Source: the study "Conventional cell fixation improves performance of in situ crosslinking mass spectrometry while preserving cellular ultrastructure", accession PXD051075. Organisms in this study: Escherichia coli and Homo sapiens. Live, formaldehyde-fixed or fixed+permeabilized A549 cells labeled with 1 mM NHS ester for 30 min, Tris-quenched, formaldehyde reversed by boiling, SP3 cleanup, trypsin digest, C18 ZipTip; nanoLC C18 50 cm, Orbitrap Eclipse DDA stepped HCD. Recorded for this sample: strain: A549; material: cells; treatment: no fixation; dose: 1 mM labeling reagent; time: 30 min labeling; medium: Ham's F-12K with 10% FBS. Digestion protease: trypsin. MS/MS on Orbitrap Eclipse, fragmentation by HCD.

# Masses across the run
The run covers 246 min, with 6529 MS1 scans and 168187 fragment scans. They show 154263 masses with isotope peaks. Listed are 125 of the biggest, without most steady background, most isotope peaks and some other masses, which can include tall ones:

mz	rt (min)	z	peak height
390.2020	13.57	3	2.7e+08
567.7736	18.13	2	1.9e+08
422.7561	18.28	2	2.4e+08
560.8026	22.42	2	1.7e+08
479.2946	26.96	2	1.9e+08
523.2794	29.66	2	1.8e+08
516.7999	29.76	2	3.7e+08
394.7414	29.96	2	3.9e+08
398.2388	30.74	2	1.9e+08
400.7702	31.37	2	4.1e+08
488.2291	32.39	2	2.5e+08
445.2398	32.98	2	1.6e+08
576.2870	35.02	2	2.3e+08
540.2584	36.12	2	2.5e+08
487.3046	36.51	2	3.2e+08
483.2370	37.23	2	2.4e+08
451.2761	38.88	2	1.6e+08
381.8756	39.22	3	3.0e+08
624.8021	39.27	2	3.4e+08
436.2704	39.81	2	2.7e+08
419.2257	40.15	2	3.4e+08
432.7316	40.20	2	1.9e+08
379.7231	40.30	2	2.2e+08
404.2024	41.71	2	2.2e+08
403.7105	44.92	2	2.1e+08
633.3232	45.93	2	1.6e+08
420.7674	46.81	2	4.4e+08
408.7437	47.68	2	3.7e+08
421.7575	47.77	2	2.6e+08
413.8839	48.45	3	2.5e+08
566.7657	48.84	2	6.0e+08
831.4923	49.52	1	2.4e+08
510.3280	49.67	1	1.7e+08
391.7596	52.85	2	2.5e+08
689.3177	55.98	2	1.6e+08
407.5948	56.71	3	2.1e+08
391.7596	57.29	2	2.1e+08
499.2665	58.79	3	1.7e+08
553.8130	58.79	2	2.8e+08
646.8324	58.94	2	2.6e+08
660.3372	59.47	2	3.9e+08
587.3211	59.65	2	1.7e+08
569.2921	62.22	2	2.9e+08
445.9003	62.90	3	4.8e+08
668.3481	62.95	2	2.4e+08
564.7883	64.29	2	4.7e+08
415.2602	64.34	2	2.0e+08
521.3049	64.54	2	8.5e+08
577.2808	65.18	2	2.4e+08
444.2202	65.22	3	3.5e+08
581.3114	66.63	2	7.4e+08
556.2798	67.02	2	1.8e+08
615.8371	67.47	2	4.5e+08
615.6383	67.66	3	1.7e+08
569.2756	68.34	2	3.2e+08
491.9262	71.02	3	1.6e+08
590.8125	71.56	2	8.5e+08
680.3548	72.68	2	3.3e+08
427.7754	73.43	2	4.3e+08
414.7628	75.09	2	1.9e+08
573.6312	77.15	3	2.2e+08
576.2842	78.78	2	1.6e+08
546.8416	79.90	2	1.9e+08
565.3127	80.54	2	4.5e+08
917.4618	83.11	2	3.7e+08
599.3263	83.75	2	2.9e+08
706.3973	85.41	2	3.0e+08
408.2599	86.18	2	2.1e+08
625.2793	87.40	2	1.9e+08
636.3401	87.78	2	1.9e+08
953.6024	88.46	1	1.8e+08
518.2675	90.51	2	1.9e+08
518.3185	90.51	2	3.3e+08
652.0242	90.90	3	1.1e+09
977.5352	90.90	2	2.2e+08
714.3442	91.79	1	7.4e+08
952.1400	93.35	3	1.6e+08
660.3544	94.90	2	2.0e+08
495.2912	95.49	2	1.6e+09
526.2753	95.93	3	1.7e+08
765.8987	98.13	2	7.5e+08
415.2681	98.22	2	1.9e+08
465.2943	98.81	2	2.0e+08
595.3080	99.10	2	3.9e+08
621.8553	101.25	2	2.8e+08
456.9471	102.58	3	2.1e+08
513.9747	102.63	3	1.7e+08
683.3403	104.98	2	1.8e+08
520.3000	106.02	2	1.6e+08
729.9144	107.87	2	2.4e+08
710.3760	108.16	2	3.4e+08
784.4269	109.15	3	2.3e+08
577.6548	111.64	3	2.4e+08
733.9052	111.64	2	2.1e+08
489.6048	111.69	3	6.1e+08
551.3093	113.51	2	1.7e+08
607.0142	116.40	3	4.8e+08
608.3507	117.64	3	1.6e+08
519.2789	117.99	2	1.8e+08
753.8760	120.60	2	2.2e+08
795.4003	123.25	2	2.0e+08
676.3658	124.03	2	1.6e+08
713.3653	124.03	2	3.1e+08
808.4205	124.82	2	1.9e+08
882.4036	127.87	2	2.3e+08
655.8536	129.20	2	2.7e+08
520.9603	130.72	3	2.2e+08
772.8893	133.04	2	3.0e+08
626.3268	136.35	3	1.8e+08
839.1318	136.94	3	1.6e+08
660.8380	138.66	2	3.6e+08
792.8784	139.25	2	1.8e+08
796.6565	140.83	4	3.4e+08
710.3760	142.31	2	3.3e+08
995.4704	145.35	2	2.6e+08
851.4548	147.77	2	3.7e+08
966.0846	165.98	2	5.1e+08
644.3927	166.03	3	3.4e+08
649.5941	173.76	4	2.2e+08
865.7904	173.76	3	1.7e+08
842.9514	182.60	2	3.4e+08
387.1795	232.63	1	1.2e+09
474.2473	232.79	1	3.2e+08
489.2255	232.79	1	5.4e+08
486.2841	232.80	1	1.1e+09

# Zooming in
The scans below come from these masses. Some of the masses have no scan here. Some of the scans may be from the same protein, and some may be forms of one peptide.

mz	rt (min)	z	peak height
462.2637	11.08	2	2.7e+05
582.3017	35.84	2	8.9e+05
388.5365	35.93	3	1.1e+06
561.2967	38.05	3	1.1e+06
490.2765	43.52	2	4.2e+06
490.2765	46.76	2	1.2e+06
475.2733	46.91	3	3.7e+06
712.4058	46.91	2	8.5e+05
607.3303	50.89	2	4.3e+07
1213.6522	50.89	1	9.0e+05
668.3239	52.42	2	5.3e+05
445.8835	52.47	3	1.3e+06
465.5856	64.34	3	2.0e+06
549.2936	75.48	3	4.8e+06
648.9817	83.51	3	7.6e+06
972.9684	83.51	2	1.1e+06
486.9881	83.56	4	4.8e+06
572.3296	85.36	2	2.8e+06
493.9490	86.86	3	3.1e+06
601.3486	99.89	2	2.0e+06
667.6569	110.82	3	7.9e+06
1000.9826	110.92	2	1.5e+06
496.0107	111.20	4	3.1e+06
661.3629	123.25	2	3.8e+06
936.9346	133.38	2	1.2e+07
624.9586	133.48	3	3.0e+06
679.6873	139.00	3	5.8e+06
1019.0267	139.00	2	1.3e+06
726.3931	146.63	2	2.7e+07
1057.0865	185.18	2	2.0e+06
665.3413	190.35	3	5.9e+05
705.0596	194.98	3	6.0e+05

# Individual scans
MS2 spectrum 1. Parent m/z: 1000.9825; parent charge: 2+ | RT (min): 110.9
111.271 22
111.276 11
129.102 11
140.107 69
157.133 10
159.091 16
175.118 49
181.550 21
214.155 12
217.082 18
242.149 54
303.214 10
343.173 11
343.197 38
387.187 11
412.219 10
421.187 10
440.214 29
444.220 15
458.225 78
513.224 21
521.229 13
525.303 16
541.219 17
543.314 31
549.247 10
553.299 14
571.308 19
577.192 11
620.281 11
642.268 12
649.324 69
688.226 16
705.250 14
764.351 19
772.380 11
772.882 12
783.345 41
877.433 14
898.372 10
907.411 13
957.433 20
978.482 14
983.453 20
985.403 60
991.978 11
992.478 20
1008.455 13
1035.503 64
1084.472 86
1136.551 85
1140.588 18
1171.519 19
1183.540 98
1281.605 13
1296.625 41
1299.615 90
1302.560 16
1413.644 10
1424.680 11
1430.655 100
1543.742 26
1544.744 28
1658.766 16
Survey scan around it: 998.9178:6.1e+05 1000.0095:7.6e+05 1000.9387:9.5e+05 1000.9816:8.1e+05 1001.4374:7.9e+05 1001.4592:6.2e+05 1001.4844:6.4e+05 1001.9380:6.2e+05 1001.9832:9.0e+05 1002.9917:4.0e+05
Peak annotations: 303.214 y(2)+ +RK, 649.324 y(4)+ +C[+57.0215]W, 764.351 y(5)+ +D, 877.433 y(6)+ +L, 978.482 y(7)+ +T, 1035.503 y(8)+ +G, 1136.551 y(9)+ +T, 1299.615 y(10)+ +Y, 1430.655 y(11)+ +M, 1543.742 y(12)+ +I, 772.380 y(12)++, 1658.766 y(13)+ +D, 242.149 b(2)+ +K[+56.0262]G, 343.197 b(3)+ +T, 458.225 b(4)+ +D, 571.308 b(5)+ +I, 129.102 y(1)-H2O+, 1281.605 y(10)-H2O+, 440.214 b(4)-H2O+, 553.299 b(5)-H2O+, 157.133 a(1)+, 214.155 a(2)+, 543.314 a(5)+, 991.978 precursor-H2O++, 217.082 int TD, 387.187 int GTDI, 159.091 W immonium, 772.882 y(12)++ isotope, 992.478 precursor-H2O++ isotope, 1544.744 y(12)+ isotope
Top candidate: K[+56.0262]GTDIMYTGTLDC[+57.0215]WRK
Assignment confidence: highly likely
Protein: ADP/ATP translocase 2 (SLC25A5, P05141)

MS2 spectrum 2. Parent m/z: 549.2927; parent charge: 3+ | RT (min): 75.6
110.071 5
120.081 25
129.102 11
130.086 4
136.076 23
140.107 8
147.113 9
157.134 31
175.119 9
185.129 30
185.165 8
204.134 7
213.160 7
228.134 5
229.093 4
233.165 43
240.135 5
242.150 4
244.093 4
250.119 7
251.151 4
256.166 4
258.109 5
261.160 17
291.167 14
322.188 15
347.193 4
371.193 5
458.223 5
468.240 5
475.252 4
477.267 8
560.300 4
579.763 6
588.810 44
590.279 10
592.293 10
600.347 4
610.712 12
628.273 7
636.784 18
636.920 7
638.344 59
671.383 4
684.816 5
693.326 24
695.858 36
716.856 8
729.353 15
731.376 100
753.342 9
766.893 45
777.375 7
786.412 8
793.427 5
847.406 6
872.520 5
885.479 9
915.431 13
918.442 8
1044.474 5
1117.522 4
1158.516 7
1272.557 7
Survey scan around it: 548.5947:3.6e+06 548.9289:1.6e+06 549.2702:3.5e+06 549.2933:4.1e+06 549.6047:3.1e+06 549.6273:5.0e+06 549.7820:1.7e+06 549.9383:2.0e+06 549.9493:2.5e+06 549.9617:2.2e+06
Peak annotations: 175.119 y(1)+ +R, 322.188 y(2)+ +F, 468.240 y(8)++, 560.300 y(9)++ +K[+56.0262], 588.810 y(10)++ +G, 638.344 y(11)++ +V, 695.858 y(12)++ +D, 731.376 y(13)++ +A, 766.893 y(14)++ +A, 185.129 b(2)+ +LA, 256.166 b(3)+ +A, 371.193 b(4)+ +D, 847.406 y(7)-NH3+, 918.442 y(8)-NH3+, 157.134 a(2)+, 242.150 int GK[+56.0262], 258.109 int AAD, 120.081 F immonium
Top candidate: LAADVGK[+56.0262]AGAEREFR
Assignment confidence: highly likely
Protein: ADP/ATP translocase 2 (SLC25A5, P05141)

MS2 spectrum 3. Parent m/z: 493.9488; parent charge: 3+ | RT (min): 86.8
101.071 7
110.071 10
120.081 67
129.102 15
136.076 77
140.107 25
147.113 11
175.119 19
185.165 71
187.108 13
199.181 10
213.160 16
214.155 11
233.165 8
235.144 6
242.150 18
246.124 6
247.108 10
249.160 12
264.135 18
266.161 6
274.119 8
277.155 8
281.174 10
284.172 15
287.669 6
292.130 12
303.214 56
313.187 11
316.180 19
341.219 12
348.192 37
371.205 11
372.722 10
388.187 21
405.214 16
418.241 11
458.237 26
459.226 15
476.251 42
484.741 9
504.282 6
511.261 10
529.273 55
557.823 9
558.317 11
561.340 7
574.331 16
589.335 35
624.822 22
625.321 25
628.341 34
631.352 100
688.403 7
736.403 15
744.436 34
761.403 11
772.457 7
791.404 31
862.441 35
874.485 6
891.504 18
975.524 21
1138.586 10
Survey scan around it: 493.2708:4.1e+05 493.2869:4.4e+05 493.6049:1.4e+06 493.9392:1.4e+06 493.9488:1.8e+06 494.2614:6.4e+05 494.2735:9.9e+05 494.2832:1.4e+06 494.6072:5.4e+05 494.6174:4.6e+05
Peak annotations: 175.119 y(1)+ +R, 303.214 y(2)+ +K, 418.241 y(3)+ +D, 574.331 y(5)+ +GV, 287.669 y(5)++, 631.352 y(6)+ +G, 316.180 y(6)++, 744.436 y(7)+ +L, 372.722 y(7)++, 891.504 y(8)+ +F, 348.192 b(2)+ +YK[+56.0262], 476.251 b(3)+ +Q, 589.335 b(4)+ +I, 736.403 b(5)+ +F, 874.485 y(8)-NH3+, 557.823 y(10)-H2O++, 558.317 y(10)-NH3++, 458.237 b(3)-H2O+, 459.226 b(3)-NH3+, 561.340 a(4)+, 214.155 int QI-CO, 242.150 int QI, 313.187 int K[+56.0262]Q, 101.071 Q immonium, 120.081 F immonium, 136.076 Y immonium
Top candidate: YK[+56.0262]QIFLGGVDKR
Assignment confidence: about even
Protein: ADP/ATP translocase 2 (SLC25A5, P05141), if the peptide is right

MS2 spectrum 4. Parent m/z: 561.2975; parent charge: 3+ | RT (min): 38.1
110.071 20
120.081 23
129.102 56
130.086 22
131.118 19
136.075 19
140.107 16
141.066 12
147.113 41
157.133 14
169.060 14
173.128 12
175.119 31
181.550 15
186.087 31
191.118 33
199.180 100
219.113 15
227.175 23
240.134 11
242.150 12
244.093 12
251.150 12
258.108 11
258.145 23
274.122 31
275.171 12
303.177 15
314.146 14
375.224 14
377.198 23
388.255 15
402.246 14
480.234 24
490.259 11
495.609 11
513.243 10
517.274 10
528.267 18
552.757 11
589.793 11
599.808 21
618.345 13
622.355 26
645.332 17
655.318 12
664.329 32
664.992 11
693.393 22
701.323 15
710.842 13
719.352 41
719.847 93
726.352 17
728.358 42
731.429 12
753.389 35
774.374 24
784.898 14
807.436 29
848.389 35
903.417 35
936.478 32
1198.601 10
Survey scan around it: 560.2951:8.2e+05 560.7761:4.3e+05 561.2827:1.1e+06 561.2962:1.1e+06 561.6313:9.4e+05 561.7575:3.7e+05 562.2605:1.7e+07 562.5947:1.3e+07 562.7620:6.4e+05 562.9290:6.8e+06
Peak annotations: 147.113 y(1)+ +K, 375.224 y(3)+ +VE, 618.345 y(5)+ +KD, 731.429 y(6)+ +L, 1198.601 y(10)+, 599.808 y(10)++, 664.329 y(11)++ +E, 728.358 y(12)++ +Q, 784.898 y(13)++ +I, 227.175 b(2)+ +LI, 129.102 y(1)-H2O+, 130.086 y(1)-NH3+, 258.145 y(2)-H2O+, 655.318 y(11)-H2O++, 719.352 y(12)-H2O++, 719.847 y(12)-NH3++, 645.332 b(11)-H2O++, 199.180 a(2)+, 110.071 H immonium
Top candidate: LIQESDQHLKDVEK
Assignment confidence: almost certain
Protein: Transcription elongation regulator 1 (TCERG1, O14776)

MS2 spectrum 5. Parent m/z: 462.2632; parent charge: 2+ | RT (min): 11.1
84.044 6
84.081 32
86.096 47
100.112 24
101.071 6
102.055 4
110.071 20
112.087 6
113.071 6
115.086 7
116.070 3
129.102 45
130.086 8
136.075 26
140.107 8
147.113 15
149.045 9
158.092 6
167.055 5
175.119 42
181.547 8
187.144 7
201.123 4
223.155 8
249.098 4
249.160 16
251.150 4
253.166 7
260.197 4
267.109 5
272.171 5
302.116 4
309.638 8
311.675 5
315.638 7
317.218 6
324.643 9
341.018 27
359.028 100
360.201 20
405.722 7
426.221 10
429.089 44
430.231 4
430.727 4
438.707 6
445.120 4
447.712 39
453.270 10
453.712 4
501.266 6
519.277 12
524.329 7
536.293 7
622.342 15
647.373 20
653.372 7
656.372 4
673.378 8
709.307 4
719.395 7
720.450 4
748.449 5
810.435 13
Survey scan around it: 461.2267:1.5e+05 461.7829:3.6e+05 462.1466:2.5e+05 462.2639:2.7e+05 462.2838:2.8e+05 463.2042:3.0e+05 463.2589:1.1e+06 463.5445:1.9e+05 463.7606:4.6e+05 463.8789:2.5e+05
Peak annotations: 147.113 y(1)+ +K, 260.197 y(2)+ +I, 317.218 y(3)+ +G, 519.277 y(5)+ +SD, 647.373 y(6)+ +K, 810.435 y(7)+ +Y, 405.722 y(7)++, 129.102 y(1)-H2O+, 130.086 y(1)-NH3+, 501.266 y(5)-H2O+, 249.160 a(2)+, 84.081 K-NH3 immonium, 86.096 L/I immonium, 136.075 Y immonium
Top candidate: IYKSDGIK
Assignment confidence: almost certain
Protein: ADP/ATP translocase 2 (SLC25A5, P05141)
Probable second peptide in the scan: LREHLVR, 2+, precursor 461.78. Ions: 175.119 y(1)+, 524.329 y(4)+, 536.293 b(4)+, 653.372 y(5)+, 748.449 b(6)+

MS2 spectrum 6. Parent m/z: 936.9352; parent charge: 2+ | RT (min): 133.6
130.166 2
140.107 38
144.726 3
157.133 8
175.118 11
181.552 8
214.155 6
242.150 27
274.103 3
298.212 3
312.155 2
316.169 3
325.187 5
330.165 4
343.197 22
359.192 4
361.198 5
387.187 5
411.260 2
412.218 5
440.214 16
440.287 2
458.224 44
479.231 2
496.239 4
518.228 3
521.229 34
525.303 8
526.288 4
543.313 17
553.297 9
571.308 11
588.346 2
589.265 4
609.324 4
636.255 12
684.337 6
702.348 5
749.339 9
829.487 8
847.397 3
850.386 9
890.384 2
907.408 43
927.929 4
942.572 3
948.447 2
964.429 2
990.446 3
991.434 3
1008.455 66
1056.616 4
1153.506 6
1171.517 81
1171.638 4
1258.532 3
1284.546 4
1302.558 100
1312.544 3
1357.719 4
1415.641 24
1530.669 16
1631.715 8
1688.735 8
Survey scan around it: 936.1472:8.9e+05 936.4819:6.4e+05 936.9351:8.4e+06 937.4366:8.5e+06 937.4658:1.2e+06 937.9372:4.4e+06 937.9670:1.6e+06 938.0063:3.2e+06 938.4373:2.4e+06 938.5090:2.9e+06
Relative to scan 1, this peptide measures about 128.09 Da lighter. Recurring here: scan 1's b(2)+, b(3)+, b(4)+ and b(5)+. Shifted by that mass: scan 1's y(2)+ to 175.118 (y(1)+ here), y(4)+ to 521.229 (y(3)+ here), y(5)+ to 636.255 (y(4)+ here), y(6)+ to 749.339 (y(5)+ here), y(7)+ to 850.386 (y(6)+ here).
Peak annotations: 175.118 y(1)+ +R, 361.198 y(2)+ +W, 521.229 y(3)+ +C[+57.0215], 636.255 y(4)+ +D, 749.339 y(5)+ +L, 850.386 y(6)+ +T, 907.408 y(7)+ +G, 1008.455 y(8)+ +T, 1171.517 y(9)+ +Y, 1302.558 y(10)+ +M, 1415.641 y(11)+ +I, 1530.669 y(12)+ +D, 1631.715 y(13)+ +T, 1688.735 y(14)+ +G, 242.150 b(2)+ +K[+56.0262]G, 343.197 b(3)+ +T, 458.224 b(4)+ +D, 571.308 b(5)+ +I, 702.348 b(6)+ +M, 890.384 y(7)-NH3+, 990.446 y(8)-H2O+, 991.434 y(8)-NH3+, 1153.506 y(9)-H2O+, 1284.546 y(10)-H2O+, 325.187 b(3)-H2O+, 440.214 b(4)-H2O+, 553.297 b(5)-H2O+, 684.337 b(6)-H2O+, 847.397 b(7)-H2O+, 948.447 b(8)-H2O+, 157.133 a(1)+, 214.155 a(2)+, 543.313 a(5)+, 927.929 precursor-H2O++, 274.103 int GTD, 312.155 int TDI-H2O, 330.165 int TDI, 387.187 int GTDI
Top candidate: K[+56.0262]GTDIMYTGTLDC[+57.0215]WR
Assignment confidence: highly likely
Protein: ADP/ATP translocase 2 (SLC25A5, P05141)

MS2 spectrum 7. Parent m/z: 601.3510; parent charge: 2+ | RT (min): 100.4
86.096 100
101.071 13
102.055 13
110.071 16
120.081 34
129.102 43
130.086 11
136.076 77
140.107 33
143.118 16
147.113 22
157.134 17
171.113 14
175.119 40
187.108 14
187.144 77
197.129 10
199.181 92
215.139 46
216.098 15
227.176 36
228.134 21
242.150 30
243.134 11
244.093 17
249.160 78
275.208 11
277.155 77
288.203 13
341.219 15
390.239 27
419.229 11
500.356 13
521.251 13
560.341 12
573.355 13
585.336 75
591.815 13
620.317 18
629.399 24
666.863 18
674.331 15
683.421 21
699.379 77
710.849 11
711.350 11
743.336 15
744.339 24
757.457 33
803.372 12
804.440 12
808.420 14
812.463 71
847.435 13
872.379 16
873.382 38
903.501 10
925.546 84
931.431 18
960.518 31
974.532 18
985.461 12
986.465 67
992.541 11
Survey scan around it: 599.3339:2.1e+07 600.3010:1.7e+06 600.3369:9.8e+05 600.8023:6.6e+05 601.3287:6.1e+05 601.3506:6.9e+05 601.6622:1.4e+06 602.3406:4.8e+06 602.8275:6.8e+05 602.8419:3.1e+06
Peak annotations: 175.119 y(1)+ +R, 585.336 y(4)+ +PK[+56.0262]E, 699.379 y(5)+ +N, 812.463 y(6)+ +L, 925.546 y(7)+ +L, 277.155 b(2)+ +YL, 390.239 b(3)+ +L, 249.160 a(2)+, 341.219 int LLN, 86.096 L/I immonium, 102.055 E immonium, 136.076 Y immonium
Top candidate: YLLLNPK[+56.0262]ER
Assignment confidence: highly likely
Protein: Transcription elongation regulator 1 (TCERG1, O14776)

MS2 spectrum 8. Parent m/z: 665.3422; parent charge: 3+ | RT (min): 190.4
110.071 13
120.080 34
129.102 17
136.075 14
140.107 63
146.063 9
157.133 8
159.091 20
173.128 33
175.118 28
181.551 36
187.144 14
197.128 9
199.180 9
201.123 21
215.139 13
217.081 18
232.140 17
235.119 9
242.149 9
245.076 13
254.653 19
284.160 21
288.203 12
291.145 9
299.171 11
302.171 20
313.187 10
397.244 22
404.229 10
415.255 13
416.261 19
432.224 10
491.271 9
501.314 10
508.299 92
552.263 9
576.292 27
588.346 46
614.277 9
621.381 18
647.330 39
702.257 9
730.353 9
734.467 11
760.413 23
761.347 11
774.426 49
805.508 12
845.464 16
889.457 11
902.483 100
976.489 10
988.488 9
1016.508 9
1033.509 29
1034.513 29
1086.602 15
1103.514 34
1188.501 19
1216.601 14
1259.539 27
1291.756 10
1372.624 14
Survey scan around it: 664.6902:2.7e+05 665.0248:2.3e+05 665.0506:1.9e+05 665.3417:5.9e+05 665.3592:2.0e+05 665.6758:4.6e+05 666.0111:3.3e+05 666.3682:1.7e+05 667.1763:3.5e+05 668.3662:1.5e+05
Peak annotations: 175.118 y(1)+ +R, 288.203 y(2)+ +L, 501.314 y(4)+ +NV, 588.346 y(5)+ +S, 774.426 y(6)+ +W, 845.464 y(7)+ +A, 902.483 y(8)+ +G, 1086.602 y(9)+ +K[+56.0262], 245.076 b(2)+ +DE, 614.277 b(6)+, 761.347 b(7)+ +F, 217.081 a(2)+, 299.171 int GGK[+56.0262], 313.187 int GK[+56.0262]A, 120.080 F immonium, 159.091 W immonium
Top candidate: DEGGK[+56.0262]AFFK[+56.0262]GAWSNVLR
Assignment confidence: highly likely
Protein: ADP/ATP translocase 2 (SLC25A5, P05141) (or a close relative)

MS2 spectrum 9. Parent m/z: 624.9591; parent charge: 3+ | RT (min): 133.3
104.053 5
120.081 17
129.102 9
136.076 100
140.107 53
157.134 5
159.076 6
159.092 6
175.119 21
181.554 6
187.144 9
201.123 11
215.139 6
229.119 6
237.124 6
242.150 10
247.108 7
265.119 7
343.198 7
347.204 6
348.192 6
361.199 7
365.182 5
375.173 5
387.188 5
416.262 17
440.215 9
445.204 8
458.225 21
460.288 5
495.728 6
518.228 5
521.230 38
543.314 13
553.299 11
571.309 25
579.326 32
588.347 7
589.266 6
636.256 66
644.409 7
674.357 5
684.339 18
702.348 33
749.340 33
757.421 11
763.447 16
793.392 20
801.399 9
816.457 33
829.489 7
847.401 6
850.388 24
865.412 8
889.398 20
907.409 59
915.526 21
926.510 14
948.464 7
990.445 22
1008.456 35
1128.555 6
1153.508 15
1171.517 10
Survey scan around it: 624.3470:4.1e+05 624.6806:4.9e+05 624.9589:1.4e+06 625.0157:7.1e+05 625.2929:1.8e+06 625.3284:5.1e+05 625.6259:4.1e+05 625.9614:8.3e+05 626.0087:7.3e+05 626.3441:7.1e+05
Peak annotations: 175.119 y(1)+ +R, 361.199 y(2)+ +W, 521.230 y(3)+ +C[+57.0215], 636.256 y(4)+ +D, 749.340 y(5)+ +L, 375.173 y(5)++, 850.388 y(6)+ +T, 907.409 y(7)+ +G, 1008.456 y(8)+ +T, 1171.517 y(9)+ +Y, 242.150 b(2)+ +K[+56.0262]G, 343.198 b(3)+ +T, 458.225 b(4)+ +D, 571.309 b(5)+ +I, 702.348 b(6)+ +M, 865.412 b(7)+ +Y, 889.398 y(7)-H2O+, 445.204 y(7)-H2O++, 990.445 y(8)-H2O+, 495.728 y(8)-H2O++, 1153.508 y(9)-H2O+, 440.215 b(4)-H2O+, 553.299 b(5)-H2O+, 684.339 b(6)-H2O+, 847.401 b(7)-H2O+, 157.134 a(1)+, 543.314 a(5)+, 674.357 a(6)+, 159.076 int GT, 187.144 int TL-CO, 201.123 int DI-CO, 215.139 int TL, 229.119 int DI, 237.124 int YT-CO, 247.108 int YT-H2O, 265.119 int YT, 387.188 int GTDI, 104.053 M immonium, 136.076 Y immonium, 159.092 W immonium
Top candidate: K[+56.0262]GTDIMYTGTLDC[+57.0215]WR
Assignment confidence: about even
Alternatives: [+56.0262]-KGTDIMYTGTLDC[+57.0215]WR - about even
Protein: ADP/ATP translocase 2 (SLC25A5, P05141)

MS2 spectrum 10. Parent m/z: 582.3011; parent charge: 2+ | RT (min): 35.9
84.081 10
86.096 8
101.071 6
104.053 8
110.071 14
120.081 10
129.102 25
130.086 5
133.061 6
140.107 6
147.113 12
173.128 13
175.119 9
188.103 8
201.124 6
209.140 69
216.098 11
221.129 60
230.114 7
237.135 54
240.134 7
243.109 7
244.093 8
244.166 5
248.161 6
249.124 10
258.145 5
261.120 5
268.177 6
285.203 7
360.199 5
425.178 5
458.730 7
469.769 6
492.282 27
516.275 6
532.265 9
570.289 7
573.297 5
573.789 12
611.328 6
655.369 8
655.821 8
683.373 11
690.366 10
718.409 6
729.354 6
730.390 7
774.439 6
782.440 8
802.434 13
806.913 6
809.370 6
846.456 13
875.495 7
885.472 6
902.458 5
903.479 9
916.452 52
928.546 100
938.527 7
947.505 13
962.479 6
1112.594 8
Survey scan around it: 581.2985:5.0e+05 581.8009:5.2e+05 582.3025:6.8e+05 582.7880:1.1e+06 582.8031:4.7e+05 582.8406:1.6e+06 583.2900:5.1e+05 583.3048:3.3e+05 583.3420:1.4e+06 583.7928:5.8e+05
Peak annotations: 133.061 y(1)+ +N, 261.120 y(2)+ +Q, 285.203 b(2)+ +KR, 655.369 b(5)+ +PSW, 802.434 b(6)+ +F, 903.479 b(7)+ +T, 516.275 b(8)++ +Q, 243.109 y(2)-H2O+, 244.093 y(2)-NH3+, 268.177 b(2)-NH3+, 885.472 b(7)-H2O+, 774.439 a(6)+, 875.495 a(7)+, 573.297 precursor-H2O++, 573.789 precursor-NH3++, 84.081 K-NH3 immonium, 101.071 Q immonium, 120.081 F immonium
Top candidate: KRPSWFTQN
Assignment confidence: highly likely
Protein: Large ribosomal subunit protein bL32m (MRPL32, Q9BYC8)

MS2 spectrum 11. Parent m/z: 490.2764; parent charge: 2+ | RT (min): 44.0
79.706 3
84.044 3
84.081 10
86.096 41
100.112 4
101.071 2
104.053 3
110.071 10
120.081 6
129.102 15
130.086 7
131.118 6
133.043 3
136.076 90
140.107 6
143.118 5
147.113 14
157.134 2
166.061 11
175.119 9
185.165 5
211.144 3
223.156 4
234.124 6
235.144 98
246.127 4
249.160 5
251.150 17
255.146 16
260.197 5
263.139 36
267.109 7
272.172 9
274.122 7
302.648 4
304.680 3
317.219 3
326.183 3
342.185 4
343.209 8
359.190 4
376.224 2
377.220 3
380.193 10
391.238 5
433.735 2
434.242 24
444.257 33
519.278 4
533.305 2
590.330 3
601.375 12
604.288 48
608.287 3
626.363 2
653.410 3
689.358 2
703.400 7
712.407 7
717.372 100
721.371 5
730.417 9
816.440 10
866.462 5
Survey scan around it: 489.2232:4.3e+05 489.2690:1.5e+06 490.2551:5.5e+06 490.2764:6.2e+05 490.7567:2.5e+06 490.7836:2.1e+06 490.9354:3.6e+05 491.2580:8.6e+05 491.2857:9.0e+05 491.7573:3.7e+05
Compared with scan 5, the neutral mass is about 56.03 Da heavier. The peaks in common include scan 5's y(1)+, y(2)+, y(3)+ and y(5)+. Moved by the same mass, divided by the ion's charge: that scan's y(6)+ to 703.400, y(7)+ to 866.462, y(7)++ to 433.735.
Peak annotations: 147.113 y(1)+ +K, 260.197 y(2)+ +I, 317.219 y(3)+ +G, 519.278 y(5)+ +SD, 703.400 y(6)+ +K[+56.0262], 866.462 y(7)+ +Y, 433.735 y(7)++, 129.102 y(1)-H2O+, 130.086 y(1)-NH3+, 249.160 a(2)+, 84.081 K-NH3 immonium, 86.096 L/I immonium, 136.076 Y immonium
Top candidate: IYK[+56.0262]SDGIK
Assignment confidence: more likely than not
Protein: ADP/ATP translocase 2 (SLC25A5, P05141), if the peptide is right

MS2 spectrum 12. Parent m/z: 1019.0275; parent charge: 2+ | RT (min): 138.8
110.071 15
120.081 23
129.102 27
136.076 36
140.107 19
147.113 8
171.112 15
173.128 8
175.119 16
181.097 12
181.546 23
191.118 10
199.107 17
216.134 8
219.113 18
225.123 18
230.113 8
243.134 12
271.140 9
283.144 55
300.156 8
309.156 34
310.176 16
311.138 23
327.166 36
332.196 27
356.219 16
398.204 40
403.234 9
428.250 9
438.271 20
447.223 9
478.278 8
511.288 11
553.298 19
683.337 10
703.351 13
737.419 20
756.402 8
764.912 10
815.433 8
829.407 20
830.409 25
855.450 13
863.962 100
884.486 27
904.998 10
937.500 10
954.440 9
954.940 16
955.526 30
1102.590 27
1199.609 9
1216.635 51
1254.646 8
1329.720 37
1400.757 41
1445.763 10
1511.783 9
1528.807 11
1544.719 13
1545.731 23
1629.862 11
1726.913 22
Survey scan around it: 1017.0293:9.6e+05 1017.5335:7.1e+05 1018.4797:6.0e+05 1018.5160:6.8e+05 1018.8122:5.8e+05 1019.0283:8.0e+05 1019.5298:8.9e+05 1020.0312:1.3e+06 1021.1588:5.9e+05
Peak annotations: 147.113 y(1)+ +K, 310.176 y(2)+ +Y, 438.271 y(3)+ +K, 553.298 y(4)+ +D, 737.419 y(5)+ +K[+56.0262], 884.486 y(6)+ +F, 955.526 y(7)+ +A, 1102.590 y(8)+ +F, 1216.635 y(9)+ +N, 1329.720 y(10)+ +L, 1400.757 y(11)+ +A, 1528.807 y(12)+ +Q, 764.912 y(12)++, 1629.862 y(13)+ +T, 815.433 y(13)++, 1726.913 y(14)+ +P, 863.962 y(14)++, 937.500 y(15)++ +F, 311.138 b(2)+ +YF, 129.102 y(1)-H2O+, 1199.609 y(9)-NH3+, 1511.783 y(12)-NH3+, 756.402 y(12)-NH3++, 283.144 a(2)+, 171.112 int PT-CO, 181.097 int PT-H2O, 191.118 int FA-CO, 199.107 int PT, 219.113 int FA, 230.113 int TQ, 300.156 int K[+56.0262]D, 309.156 int PTQ-H2O, 327.166 int PTQ, 332.196 int FK[+56.0262], 398.204 int PTQA, 403.234 int AFK[+56.0262], 428.250 int K[+56.0262]DK, 447.223 int FK[+56.0262]D, 511.288 int PTQAL, 120.081 F immonium, 136.076 Y immonium
Top candidate: YFPTQALNFAFK[+56.0262]DKYK
Assignment confidence: highly likely
Protein: ADP/ATP translocase 2 (SLC25A5, P05141) (or a close relative)

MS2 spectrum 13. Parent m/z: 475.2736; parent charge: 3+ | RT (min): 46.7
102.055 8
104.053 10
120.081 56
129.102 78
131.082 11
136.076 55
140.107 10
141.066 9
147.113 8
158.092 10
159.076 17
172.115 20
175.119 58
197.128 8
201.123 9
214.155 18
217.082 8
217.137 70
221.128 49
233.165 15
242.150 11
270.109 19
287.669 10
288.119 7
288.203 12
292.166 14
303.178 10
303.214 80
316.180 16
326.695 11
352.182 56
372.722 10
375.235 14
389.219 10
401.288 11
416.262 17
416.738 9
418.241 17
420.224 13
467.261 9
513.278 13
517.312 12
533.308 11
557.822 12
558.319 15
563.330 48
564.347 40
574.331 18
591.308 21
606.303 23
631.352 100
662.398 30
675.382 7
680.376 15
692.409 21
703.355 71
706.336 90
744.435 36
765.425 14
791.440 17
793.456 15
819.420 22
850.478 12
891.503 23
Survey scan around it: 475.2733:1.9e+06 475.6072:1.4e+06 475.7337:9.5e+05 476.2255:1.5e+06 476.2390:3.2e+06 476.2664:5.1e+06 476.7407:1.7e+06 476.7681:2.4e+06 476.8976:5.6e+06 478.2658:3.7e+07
Peak annotations: 175.119 y(1)+ +R, 303.214 y(2)+ +K, 418.241 y(3)+ +D, 517.312 y(4)+ +V, 574.331 y(5)+ +G, 287.669 y(5)++, 631.352 y(6)+ +G, 316.180 y(6)++, 744.435 y(7)+ +L, 372.722 y(7)++, 891.503 y(8)+ +F, 292.166 b(2)+ +YK, 420.224 b(3)+ +Q, 533.308 b(4)+ +I, 680.376 b(5)+ +F, 793.456 b(6)+ +L, 850.478 b(7)+ +G, 158.092 y(1)-NH3+, 557.822 y(10)-H2O++, 558.319 y(10)-NH3++, 416.738 b(7)-H2O++, 389.219 int QIF, 120.081 F immonium, 136.076 Y immonium
Top candidate: YKQIFLGGVDKR
Assignment confidence: almost certain
Protein: ADP/ATP translocase 2 (SLC25A5, P05141)

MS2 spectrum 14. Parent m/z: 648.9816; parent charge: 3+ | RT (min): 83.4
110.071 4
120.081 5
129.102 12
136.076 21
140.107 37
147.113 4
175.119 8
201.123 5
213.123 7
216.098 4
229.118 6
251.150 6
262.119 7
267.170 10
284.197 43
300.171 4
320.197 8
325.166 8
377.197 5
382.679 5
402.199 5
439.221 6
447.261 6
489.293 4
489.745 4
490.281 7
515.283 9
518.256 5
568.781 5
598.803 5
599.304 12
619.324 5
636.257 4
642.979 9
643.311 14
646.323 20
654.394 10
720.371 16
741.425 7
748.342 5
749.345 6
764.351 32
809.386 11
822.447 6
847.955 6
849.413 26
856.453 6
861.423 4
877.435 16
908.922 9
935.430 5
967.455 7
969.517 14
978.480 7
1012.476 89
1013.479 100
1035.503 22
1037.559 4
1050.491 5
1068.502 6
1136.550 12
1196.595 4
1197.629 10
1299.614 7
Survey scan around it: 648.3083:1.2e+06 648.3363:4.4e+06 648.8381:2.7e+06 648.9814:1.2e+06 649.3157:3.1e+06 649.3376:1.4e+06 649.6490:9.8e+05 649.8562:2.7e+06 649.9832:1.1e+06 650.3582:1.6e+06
Against scan 1, this peptide measures about 56.03 Da lighter. Recurring here: scan 1's y(5)+, y(6)+, y(7)+, y(8)+, y(9)+ and y(10)+. Moved by the same mass: that scan's b(4)+ to 402.199, b(5)+ to 515.283.
Peak annotations: 147.113 y(1)+ +K, 489.293 y(3)+ +WR, 325.166 y(4)++ +C[+57.0215], 764.351 y(5)+ +D, 382.679 y(5)++, 877.435 y(6)+ +L, 439.221 y(6)++, 978.480 y(7)+ +T, 489.745 y(7)++, 1035.503 y(8)+ +G, 518.256 y(8)++, 1136.550 y(9)+ +T, 568.781 y(9)++, 1299.614 y(10)+ +Y, 908.922 y(15)++, 402.199 b(4)+, 515.283 b(5)+ +I, 646.323 b(6)+ +M, 809.386 b(7)+ +Y, 967.455 b(9)+ +TG, 1068.502 b(10)+ +T, 129.102 y(1)-H2O+, 1050.491 b(10)-H2O+, 642.979 precursor-H2O+++, 643.311 precursor-NH3+++, 136.076 Y immonium
Top candidate: KGTDIMYTGTLDC[+57.0215]WRK
Assignment confidence: almost certain
Protein: ADP/ATP translocase 2 (SLC25A5, P05141)

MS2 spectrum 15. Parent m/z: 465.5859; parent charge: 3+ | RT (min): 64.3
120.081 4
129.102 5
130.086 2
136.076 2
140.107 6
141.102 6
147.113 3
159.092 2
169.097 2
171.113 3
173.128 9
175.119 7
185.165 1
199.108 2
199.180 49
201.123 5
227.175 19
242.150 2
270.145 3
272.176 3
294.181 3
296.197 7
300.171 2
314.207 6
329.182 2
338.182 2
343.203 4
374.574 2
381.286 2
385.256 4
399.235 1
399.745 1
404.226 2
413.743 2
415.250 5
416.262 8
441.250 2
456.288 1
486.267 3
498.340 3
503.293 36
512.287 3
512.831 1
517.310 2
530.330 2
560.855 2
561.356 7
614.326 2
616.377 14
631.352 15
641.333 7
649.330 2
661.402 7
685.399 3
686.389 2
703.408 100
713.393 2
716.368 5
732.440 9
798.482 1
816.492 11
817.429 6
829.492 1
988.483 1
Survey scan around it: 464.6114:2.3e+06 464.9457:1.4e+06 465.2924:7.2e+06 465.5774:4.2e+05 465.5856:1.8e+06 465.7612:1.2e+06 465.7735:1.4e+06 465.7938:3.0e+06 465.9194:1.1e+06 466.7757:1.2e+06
Peak annotations: 147.113 y(1)+ +K, 294.181 y(2)+ +F, 441.250 y(3)+ +F, 512.287 y(4)+ +A, 641.333 y(11)++, 129.102 y(1)-H2O+, 130.086 y(1)-NH3+, 120.081 F immonium
Top candidate: IARDEGGK[+56.0262]AFFK
Assignment confidence: about even
Protein: ADP/ATP translocase 2 (SLC25A5, P05141), if the peptide is right

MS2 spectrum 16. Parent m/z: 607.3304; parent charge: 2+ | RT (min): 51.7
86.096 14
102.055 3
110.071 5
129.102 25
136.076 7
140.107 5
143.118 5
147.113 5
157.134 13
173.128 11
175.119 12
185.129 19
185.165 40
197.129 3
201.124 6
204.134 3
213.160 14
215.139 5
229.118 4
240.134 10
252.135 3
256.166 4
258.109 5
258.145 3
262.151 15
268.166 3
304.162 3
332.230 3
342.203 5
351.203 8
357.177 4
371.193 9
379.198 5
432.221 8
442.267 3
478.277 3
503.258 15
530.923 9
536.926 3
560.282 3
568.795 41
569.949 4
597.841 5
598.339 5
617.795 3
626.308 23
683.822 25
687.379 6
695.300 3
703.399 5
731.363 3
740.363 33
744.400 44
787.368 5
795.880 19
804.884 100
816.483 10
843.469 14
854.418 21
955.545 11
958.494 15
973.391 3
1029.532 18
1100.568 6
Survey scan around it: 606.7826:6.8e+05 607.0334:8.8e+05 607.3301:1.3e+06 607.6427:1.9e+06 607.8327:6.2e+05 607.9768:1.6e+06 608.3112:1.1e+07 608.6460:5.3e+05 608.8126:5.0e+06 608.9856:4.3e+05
Against scan 2, this peptide measures about 432.21 Da lighter. Recurring here: that scan's b(2)+, b(3)+, b(4)+ and y(1)+.
Peak annotations: 175.119 y(1)+ +R, 304.162 y(2)+ +E, 432.221 y(4)+ +GA, 503.258 y(5)+ +A, 687.379 y(6)+ +K[+56.0262], 744.400 y(7)+ +G, 843.469 y(8)+ +V, 958.494 y(9)+ +D, 1029.532 y(10)+ +A, 1100.568 y(11)+ +A, 185.129 b(2)+ +LA, 256.166 b(3)+ +A, 371.193 b(4)+ +D, 157.134 a(2)+, 258.109 int AAD, 357.177 int AADV, 86.096 L/I immonium, 102.055 E immonium
Top candidate: LAADVGK[+56.0262]AGAER
Assignment confidence: highly likely
Protein: ADP/ATP translocase 2 (SLC25A5, P05141)

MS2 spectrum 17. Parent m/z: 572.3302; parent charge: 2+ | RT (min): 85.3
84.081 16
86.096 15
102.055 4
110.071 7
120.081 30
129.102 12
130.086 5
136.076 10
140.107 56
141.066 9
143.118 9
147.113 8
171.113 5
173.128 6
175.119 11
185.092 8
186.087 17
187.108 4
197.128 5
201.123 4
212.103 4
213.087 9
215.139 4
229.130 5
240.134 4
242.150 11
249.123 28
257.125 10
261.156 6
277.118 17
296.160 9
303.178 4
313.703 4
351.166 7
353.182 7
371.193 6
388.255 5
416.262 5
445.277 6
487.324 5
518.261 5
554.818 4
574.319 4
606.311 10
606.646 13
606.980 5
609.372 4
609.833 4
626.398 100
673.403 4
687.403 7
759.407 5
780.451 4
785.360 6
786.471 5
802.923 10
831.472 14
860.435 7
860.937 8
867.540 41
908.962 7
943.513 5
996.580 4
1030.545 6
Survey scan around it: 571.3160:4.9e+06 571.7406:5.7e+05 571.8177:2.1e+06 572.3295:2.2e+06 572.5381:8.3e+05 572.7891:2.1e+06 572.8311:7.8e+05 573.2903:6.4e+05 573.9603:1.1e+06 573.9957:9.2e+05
Peak annotations: 175.119 y(1)+ +R, 303.178 y(2)+ +Q, 416.262 y(3)+ +L, 626.398 y(5)+ +PL, 313.703 y(5)++, 867.540 y(7)+ +GK[+56.0262], 996.580 y(8)+ +E, 277.118 b(2)+ +FE, 518.261 b(4)+ +GK[+56.0262], 609.372 y(5)-NH3+, 249.123 a(2)+, 353.182 int EGK[+56.0262]-H2O, 371.193 int EGK[+56.0262], 86.096 L/I immonium, 102.055 E immonium, 120.081 F immonium
Top candidate: FEGK[+56.0262]PLLQR
Assignment confidence: highly likely
Protein: BolA-like protein 2 (BOLA2, Q9H3K6)

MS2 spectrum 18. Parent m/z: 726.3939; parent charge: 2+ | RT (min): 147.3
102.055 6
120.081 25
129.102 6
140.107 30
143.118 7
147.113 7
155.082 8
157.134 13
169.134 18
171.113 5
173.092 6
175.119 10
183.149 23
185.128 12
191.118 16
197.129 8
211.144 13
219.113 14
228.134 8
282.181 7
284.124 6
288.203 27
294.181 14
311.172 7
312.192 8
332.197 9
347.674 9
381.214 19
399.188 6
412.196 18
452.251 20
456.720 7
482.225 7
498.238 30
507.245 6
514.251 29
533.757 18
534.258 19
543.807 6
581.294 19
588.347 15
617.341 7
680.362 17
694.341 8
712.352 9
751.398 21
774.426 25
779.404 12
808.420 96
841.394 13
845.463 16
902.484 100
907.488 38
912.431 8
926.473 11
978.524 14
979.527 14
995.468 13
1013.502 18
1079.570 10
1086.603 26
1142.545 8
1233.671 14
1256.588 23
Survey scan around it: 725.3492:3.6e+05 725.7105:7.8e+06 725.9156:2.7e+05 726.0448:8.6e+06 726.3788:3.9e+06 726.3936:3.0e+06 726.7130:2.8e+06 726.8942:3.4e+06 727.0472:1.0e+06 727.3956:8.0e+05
Relative to scan 8, this peptide measures about 542.23 Da lighter. The peaks in common include scan 8's y(1)+, y(2)+, y(5)+, y(6)+, y(7)+, y(8)+ and y(9)+. Shifted by that mass: that scan's b(7)+ to 219.113 (b(2)+ here).
Peak annotations: 175.119 y(1)+ +R, 288.203 y(2)+ +L, 588.347 y(5)+ +SNV, 774.426 y(6)+ +W, 845.463 y(7)+ +A, 902.484 y(8)+ +G, 1086.603 y(9)+ +K[+56.0262], 543.807 y(9)++, 1233.671 y(10)+ +F, 617.341 y(10)++, 219.113 b(2)+ +AF, 191.118 a(2)+, 120.081 F immonium
Top candidate: AFFK[+56.0262]GAWSNVLR
Assignment confidence: highly likely
Protein: ADP/ATP translocase 2 (SLC25A5, P05141) (or a close relative)

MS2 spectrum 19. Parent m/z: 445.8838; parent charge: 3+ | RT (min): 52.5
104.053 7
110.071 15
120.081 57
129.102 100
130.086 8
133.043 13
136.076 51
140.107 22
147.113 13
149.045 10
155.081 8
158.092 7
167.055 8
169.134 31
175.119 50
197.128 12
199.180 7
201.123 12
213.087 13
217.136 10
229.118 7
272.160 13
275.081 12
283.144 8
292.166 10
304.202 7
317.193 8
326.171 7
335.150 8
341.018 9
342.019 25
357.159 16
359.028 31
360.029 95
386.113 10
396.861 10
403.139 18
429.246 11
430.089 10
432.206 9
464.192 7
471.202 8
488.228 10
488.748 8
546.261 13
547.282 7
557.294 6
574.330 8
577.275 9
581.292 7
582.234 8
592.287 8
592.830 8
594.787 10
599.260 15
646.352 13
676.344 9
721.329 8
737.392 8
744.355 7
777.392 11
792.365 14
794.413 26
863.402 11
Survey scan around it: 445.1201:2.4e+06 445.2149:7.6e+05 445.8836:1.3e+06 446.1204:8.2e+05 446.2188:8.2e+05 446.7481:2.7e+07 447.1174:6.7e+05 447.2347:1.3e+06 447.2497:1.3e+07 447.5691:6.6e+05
Peak annotations: 175.119 y(1)+ +R, 335.150 y(2)+ +C[+57.0215], 464.192 y(3)+ +E, 592.287 y(4)+ +K, 721.329 y(5)+ +E, 792.365 y(6)+ +A, 863.402 y(7)+ +A, 432.206 y(7)++, 488.748 y(8)++ +L, 546.261 y(9)++ +D, 594.787 y(10)++ +P, 396.861 y(10)+++, 744.355 b(7)+, 158.092 y(1)-NH3+, 217.136 a(2)+, 326.171 int PDL, 120.081 F immonium, 133.043 C(cam) immonium
Top candidate: FPDLAAEKEC[+57.0215]R
Assignment confidence: almost certain
Protein: Coiled-coil domain-containing protein 25 (CCDC25, Q86WR0)

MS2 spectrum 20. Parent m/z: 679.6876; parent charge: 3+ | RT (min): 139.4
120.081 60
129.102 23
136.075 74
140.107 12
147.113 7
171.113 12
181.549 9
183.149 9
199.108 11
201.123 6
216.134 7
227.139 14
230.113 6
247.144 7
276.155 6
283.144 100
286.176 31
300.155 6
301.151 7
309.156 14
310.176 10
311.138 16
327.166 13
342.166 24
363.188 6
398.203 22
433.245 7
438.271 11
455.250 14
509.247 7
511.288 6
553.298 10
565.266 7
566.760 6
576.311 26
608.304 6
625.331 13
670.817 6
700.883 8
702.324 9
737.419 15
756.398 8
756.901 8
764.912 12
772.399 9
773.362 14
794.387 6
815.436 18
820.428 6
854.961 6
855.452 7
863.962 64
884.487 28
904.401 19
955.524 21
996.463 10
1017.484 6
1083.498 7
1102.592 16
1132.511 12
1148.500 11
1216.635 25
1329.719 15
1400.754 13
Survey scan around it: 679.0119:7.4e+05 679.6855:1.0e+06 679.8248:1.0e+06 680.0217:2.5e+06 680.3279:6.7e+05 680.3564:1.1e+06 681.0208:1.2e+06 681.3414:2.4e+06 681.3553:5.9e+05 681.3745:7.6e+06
The same neutral mass as scan 12, at another charge. Shared peaks include that scan's y(7)+, y(8)+, y(9)+, y(10)+, y(11)+, y(12)++, y(13)++ and y(14)++.
Peak annotations: 147.113 y(1)+ +K, 310.176 y(2)+ +Y, 438.271 y(3)+ +K, 553.298 y(4)+ +D, 737.419 y(5)+ +K[+56.0262], 884.487 y(6)+ +F, 955.524 y(7)+ +A, 1102.592 y(8)+ +F, 1216.635 y(9)+ +N, 1329.719 y(10)+ +L, 1400.754 y(11)+ +A, 700.883 y(11)++, 764.912 y(12)++ +Q, 815.436 y(13)++ +T, 863.962 y(14)++ +P, 576.311 y(14)+++, 625.331 y(15)+++ +F, 311.138 b(2)+ +YF, 129.102 y(1)-H2O+, 756.398 y(12)-NH3++, 854.961 y(14)-H2O++, 283.144 a(2)+, 171.113 int PT-CO, 199.108 int PT, 230.113 int TQ, 300.155 int K[+56.0262]D, 301.151 int TQA, 309.156 int PTQ-H2O, 327.166 int PTQ, 398.203 int PTQA, 511.288 int PTQAL, 120.081 F immonium, 136.075 Y immonium, 756.901 y(12)-NH3++ isotope
Top candidate: YFPTQALNFAFK[+56.0262]DKYK
Assignment confidence: highly likely
Protein: ADP/ATP translocase 2 (SLC25A5, P05141) (or a close relative)

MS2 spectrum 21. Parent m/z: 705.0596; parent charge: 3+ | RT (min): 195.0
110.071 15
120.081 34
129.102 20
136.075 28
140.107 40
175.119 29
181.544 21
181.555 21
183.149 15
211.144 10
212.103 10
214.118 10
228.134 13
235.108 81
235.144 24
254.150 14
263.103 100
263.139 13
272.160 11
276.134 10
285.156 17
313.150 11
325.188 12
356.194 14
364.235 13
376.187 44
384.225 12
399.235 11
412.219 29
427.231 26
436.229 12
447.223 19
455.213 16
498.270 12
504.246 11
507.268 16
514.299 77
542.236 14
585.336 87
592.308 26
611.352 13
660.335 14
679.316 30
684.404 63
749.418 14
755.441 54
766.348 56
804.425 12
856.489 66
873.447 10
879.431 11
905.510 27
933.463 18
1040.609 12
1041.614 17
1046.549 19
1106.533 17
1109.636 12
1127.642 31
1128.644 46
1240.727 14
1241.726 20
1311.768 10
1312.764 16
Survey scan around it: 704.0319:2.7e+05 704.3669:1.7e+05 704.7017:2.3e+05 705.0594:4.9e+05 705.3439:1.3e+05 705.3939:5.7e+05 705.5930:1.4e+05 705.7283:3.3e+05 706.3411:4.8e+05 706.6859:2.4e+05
Peak annotations: 175.119 y(1)+ +R, 514.299 y(4)+ +PIE, 585.336 y(5)+ +A, 684.404 y(6)+ +V, 755.441 y(7)+ +A, 856.489 y(8)+ +T, 1040.609 y(9)+ +K[+56.0262], 1127.642 y(10)+ +S, 1240.727 y(11)+ +I, 1311.768 y(12)+ +A, 263.103 b(2)+ +DF, 376.187 b(3)+ +L, 447.223 b(4)+ +A, 504.246 b(5)+ +G, 660.335 b(7)+ +GV, 873.447 b(10)+ +AAA, 905.510 b(19)++, 399.235 y(3)-H2O+, 1109.636 y(10)-H2O+, 235.108 a(2)+, 183.149 int PI-CO, 211.144 int PI, 214.118 int GGV, 228.134 int GVA, 254.150 int SK[+56.0262]-H2O, 272.160 int SK[+56.0262], 285.156 int AGGV, 120.081 F immonium, 1241.726 y(11)+ isotope
Top candidate: DFLAGGVAAAISK[+56.0262]TAVAPIER
Assignment confidence: highly likely
Protein: ADP/ATP translocase 2 (SLC25A5, P05141)

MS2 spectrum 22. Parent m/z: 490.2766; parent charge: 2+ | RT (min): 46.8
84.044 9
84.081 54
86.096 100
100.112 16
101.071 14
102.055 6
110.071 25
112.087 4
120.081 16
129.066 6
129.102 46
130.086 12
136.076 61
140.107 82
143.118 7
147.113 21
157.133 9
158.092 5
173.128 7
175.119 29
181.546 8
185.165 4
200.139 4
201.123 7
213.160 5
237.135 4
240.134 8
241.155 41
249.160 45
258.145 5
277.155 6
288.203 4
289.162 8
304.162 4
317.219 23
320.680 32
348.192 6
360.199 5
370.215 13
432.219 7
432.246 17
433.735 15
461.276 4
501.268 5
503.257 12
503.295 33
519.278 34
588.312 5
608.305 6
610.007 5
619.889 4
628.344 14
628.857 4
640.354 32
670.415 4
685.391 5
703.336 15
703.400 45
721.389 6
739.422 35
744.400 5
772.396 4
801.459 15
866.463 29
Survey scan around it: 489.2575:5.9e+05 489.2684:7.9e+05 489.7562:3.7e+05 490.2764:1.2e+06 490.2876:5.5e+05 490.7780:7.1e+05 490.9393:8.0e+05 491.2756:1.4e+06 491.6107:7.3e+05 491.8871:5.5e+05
Relative to scan 5, this peptide measures about 56.03 Da heavier. Recurring here: that scan's y(1)+, y(3)+ and y(5)+. Shifted by that mass, divided by the ion's charge: that scan's y(6)+ to 703.400, y(7)+ to 866.463, y(7)++ to 433.735.
Peak annotations: 147.113 y(1)+ +K, 317.219 y(3)+ +GI, 432.246 y(4)+ +D, 519.278 y(5)+ +S, 703.400 y(6)+ +K[+56.0262], 866.463 y(7)+ +Y, 433.735 y(7)++, 277.155 b(2)+ +IY, 461.276 b(3)+ +K[+56.0262], 129.102 y(1)-H2O+, 130.086 y(1)-NH3+, 501.268 y(5)-H2O+, 685.391 y(6)-H2O+, 703.336 b(6)-NH3+, 249.160 a(2)+, 84.081 K-NH3 immonium, 86.096 L/I immonium, 136.076 Y immonium
Top candidate: IYK[+56.0262]SDGIK
Assignment confidence: highly likely
Protein: ADP/ATP translocase 2 (SLC25A5, P05141)

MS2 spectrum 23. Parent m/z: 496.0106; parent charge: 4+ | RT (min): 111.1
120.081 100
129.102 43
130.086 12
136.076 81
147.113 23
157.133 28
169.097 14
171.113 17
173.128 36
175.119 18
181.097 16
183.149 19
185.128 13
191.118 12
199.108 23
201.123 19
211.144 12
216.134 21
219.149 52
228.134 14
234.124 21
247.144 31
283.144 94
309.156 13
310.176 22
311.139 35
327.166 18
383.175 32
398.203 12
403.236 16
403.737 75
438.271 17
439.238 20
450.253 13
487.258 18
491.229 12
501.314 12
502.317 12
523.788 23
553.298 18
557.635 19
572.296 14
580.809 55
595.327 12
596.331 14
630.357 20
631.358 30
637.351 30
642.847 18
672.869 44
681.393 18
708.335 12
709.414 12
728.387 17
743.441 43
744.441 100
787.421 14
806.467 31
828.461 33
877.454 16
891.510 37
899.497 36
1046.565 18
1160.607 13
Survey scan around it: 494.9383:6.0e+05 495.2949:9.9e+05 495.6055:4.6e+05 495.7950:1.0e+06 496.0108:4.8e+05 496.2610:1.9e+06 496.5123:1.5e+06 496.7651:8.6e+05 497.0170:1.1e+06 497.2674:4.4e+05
Against scan 12, this peptide measures about 56.03 Da lighter. Recurring here: scan 12's b(2)+, y(1)+, y(2)+, y(3)+ and y(4)+. Moved by the same mass: scan 12's y(5)+ to 681.393, y(6)+ to 828.461, y(7)+ to 899.497, y(8)+ to 1046.565, y(9)+ to 1160.607.
Peak annotations: 147.113 y(1)+ +K, 310.176 y(2)+ +Y, 438.271 y(3)+ +K, 553.298 y(4)+ +D, 681.393 y(5)+ +K, 828.461 y(6)+ +F, 899.497 y(7)+ +A, 450.253 y(7)++, 1046.565 y(8)+ +F, 523.788 y(8)++, 1160.607 y(9)+ +N, 580.809 y(9)++, 637.351 y(10)++ +L, 672.869 y(11)++ +A, 787.421 y(13)++ +TQ, 557.635 y(14)+++ +P, 311.139 b(2)+ +YF, 708.335 b(6)+, 129.102 y(1)-H2O+, 130.086 y(1)-NH3+, 572.296 y(9)-NH3++, 728.387 y(12)-NH3++, 491.229 b(4)-H2O+, 283.144 a(2)+, 157.133 int AL-CO, 171.113 int PT-CO, 181.097 int PT-H2O, 185.128 int AL, 199.108 int PT, 228.134 int LN, 309.156 int PTQ-H2O, 327.166 int PTQ, 398.203 int PTQA, 120.081 F immonium, 136.076 Y immonium
Top candidate: YFPTQALNFAFKDKYK
Assignment confidence: almost certain
Protein: ADP/ATP translocase 2 (SLC25A5, P05141) (or a close relative)

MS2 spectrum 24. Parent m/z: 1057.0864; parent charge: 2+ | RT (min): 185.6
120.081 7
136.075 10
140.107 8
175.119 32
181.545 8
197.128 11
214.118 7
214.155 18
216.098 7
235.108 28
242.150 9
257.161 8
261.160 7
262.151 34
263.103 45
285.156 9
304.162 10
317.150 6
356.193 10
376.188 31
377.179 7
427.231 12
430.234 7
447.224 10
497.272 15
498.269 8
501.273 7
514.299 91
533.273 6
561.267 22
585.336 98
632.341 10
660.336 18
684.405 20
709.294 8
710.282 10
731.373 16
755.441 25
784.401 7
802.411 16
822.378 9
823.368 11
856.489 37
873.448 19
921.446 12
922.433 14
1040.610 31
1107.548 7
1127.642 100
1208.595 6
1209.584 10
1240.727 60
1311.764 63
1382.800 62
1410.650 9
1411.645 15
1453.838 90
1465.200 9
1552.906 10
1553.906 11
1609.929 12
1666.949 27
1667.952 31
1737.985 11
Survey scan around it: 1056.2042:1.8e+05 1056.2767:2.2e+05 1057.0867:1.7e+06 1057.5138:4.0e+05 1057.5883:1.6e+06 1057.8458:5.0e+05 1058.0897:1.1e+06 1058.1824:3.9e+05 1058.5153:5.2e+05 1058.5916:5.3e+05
The same neutral mass as scan 21, at another charge, but 9 min earlier. The peaks in common include scan 21's y(5)+, y(6)+, y(7)+, y(8)+, y(9)+, y(10)+, y(11)+ and y(12)+.
Peak annotations: 175.119 y(1)+ +R, 304.162 y(2)+ +E, 514.299 y(4)+ +PI, 585.336 y(5)+ +A, 684.405 y(6)+ +V, 755.441 y(7)+ +A, 856.489 y(8)+ +T, 1040.610 y(9)+ +K[+56.0262], 1127.642 y(10)+ +S, 1240.727 y(11)+ +I, 1311.764 y(12)+ +A, 1382.800 y(13)+ +A, 1453.838 y(14)+ +A, 1552.906 y(15)+ +V, 1609.929 y(16)+ +G, 1666.949 y(17)+ +G, 1737.985 y(18)+ +A, 263.103 b(2)+ +DF, 376.188 b(3)+ +L, 447.224 b(4)+ +A, 561.267 b(6)+ +GG, 660.336 b(7)+ +V, 731.373 b(8)+ +A, 802.411 b(9)+ +A, 873.448 b(10)+ +A, 497.272 y(4)-NH3+, 784.401 b(9)-H2O+, 235.108 a(2)+, 533.273 a(6)+, 632.341 a(7)+, 214.118 int GGV, 242.150 int LAG, 261.160 int FL, 285.156 int AGGV, 120.081 F immonium, 1553.906 y(15)+ isotope, 1667.952 y(17)+ isotope
Top candidate: DFLAGGVAAAISK[+56.0262]TAVAPIER
Assignment confidence: highly likely
Protein: ADP/ATP translocase 2 (SLC25A5, P05141)

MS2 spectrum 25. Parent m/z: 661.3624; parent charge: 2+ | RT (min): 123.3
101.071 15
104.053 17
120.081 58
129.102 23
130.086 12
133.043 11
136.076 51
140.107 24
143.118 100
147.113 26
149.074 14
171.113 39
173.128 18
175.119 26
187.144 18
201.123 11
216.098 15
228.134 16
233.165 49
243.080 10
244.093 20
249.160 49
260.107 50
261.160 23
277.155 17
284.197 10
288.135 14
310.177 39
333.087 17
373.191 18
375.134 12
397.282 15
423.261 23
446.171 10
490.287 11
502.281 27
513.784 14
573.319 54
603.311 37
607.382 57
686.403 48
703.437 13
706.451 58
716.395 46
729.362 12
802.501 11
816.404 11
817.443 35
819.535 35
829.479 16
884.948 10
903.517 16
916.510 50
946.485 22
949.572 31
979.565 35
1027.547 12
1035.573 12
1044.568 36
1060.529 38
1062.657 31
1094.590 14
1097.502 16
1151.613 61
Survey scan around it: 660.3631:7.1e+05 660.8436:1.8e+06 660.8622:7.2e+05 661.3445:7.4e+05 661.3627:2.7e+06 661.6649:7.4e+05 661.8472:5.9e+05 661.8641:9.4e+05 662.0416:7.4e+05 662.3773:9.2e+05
Peak annotations: 147.113 y(1)+ +K, 310.177 y(2)+ +Y, 423.261 y(3)+ +I, 607.382 y(4)+ +K[+56.0262], 706.451 y(5)+ +V, 819.535 y(6)+ +L, 979.565 y(7)+ +C[+57.0215], 490.287 y(7)++, 1094.590 y(8)+ +D, 1151.613 y(9)+ +G, 171.113 b(2)+ +GL, 228.134 b(3)+ +G, 129.102 y(1)-H2O+, 130.086 y(1)-NH3+, 802.501 y(6)-NH3+, 143.118 a(2)+, 333.087 int GDC[+57.0215], 373.191 int C[+57.0215]LV, 397.282 int LVK[+56.0262], 446.171 int LGDC[+57.0215], 133.043 C(cam) immonium, 136.076 Y immonium
Top candidate: GLGDC[+57.0215]LVK[+56.0262]IYK
Assignment confidence: highly likely
Protein: ADP/ATP translocase 2 (SLC25A5, P05141)

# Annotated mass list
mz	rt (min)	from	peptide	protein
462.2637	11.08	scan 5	IYKSDGIK	SLC25A5
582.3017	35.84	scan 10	KRPSWFTQN	MRPL32
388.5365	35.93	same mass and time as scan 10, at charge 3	KRPSWFTQN	MRPL32
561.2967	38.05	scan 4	LIQESDQHLKDVEK	TCERG1
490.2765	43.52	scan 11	IYK[+56.0262]SDGIK (uncertain)	SLC25A5, if the peptide is right
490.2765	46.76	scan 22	IYK[+56.0262]SDGIK	SLC25A5
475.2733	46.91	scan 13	YKQIFLGGVDKR	SLC25A5
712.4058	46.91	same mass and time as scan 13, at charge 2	YKQIFLGGVDKR	SLC25A5
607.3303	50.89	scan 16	LAADVGK[+56.0262]AGAER	SLC25A5
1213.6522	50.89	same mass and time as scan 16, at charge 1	LAADVGK[+56.0262]AGAER	SLC25A5
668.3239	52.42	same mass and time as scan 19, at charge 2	FPDLAAEKEC[+57.0215]R	CCDC25
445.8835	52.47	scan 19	FPDLAAEKEC[+57.0215]R	CCDC25
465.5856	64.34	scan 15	IARDEGGK[+56.0262]AFFK (only a guess)	SLC25A5, if the peptide is right
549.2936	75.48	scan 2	LAADVGK[+56.0262]AGAEREFR	SLC25A5
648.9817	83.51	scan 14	KGTDIMYTGTLDC[+57.0215]WRK	SLC25A5
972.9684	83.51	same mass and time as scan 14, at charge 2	KGTDIMYTGTLDC[+57.0215]WRK	SLC25A5
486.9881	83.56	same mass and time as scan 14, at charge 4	KGTDIMYTGTLDC[+57.0215]WRK	SLC25A5
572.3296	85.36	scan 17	FEGK[+56.0262]PLLQR	BOLA2
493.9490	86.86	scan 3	YK[+56.0262]QIFLGGVDKR (only a guess)	SLC25A5, if the peptide is right
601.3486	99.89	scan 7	YLLLNPK[+56.0262]ER	TCERG1
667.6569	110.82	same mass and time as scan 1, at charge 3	K[+56.0262]GTDIMYTGTLDC[+57.0215]WRK	SLC25A5
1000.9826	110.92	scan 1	K[+56.0262]GTDIMYTGTLDC[+57.0215]WRK	SLC25A5
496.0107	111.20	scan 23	YFPTQALNFAFKDKYK	SLC25A5 (or a close relative)
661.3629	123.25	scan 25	GLGDC[+57.0215]LVK[+56.0262]IYK	SLC25A5
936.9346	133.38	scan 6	K[+56.0262]GTDIMYTGTLDC[+57.0215]WR	SLC25A5
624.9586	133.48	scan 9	K[+56.0262]GTDIMYTGTLDC[+57.0215]WR (site uncertain)	SLC25A5
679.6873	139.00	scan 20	YFPTQALNFAFK[+56.0262]DKYK	SLC25A5 (or a close relative)
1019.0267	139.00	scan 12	YFPTQALNFAFK[+56.0262]DKYK	SLC25A5 (or a close relative)
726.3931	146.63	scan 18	AFFK[+56.0262]GAWSNVLR	SLC25A5 (or a close relative)
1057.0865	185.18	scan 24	DFLAGGVAAAISK[+56.0262]TAVAPIER	SLC25A5
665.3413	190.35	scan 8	DEGGK[+56.0262]AFFK[+56.0262]GAWSNVLR	SLC25A5 (or a close relative)
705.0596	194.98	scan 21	DFLAGGVAAAISK[+56.0262]TAVAPIER	SLC25A5

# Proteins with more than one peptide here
- Scans 1, 2, 5, 6, 8, 9, 12, 13, 14, 16, 18, 20, 21, 22, 23, 24 and 25: 11 peptides of ADP/ATP translocase 2 (SLC25A5, P05141). These scans cover residues 11-31, 81-106, 141-171, 245-260 and 264-280 of its 298 residues. 3 of the peptides could also come from a close relative. Scans 3, 11 and 15 may belong here too.
- Scans 4 and 7: 2 peptides of Transcription elongation regulator 1 (TCERG1, O14776). These scans cover residues 694-702 and 1036-1049 of its 1098 residues.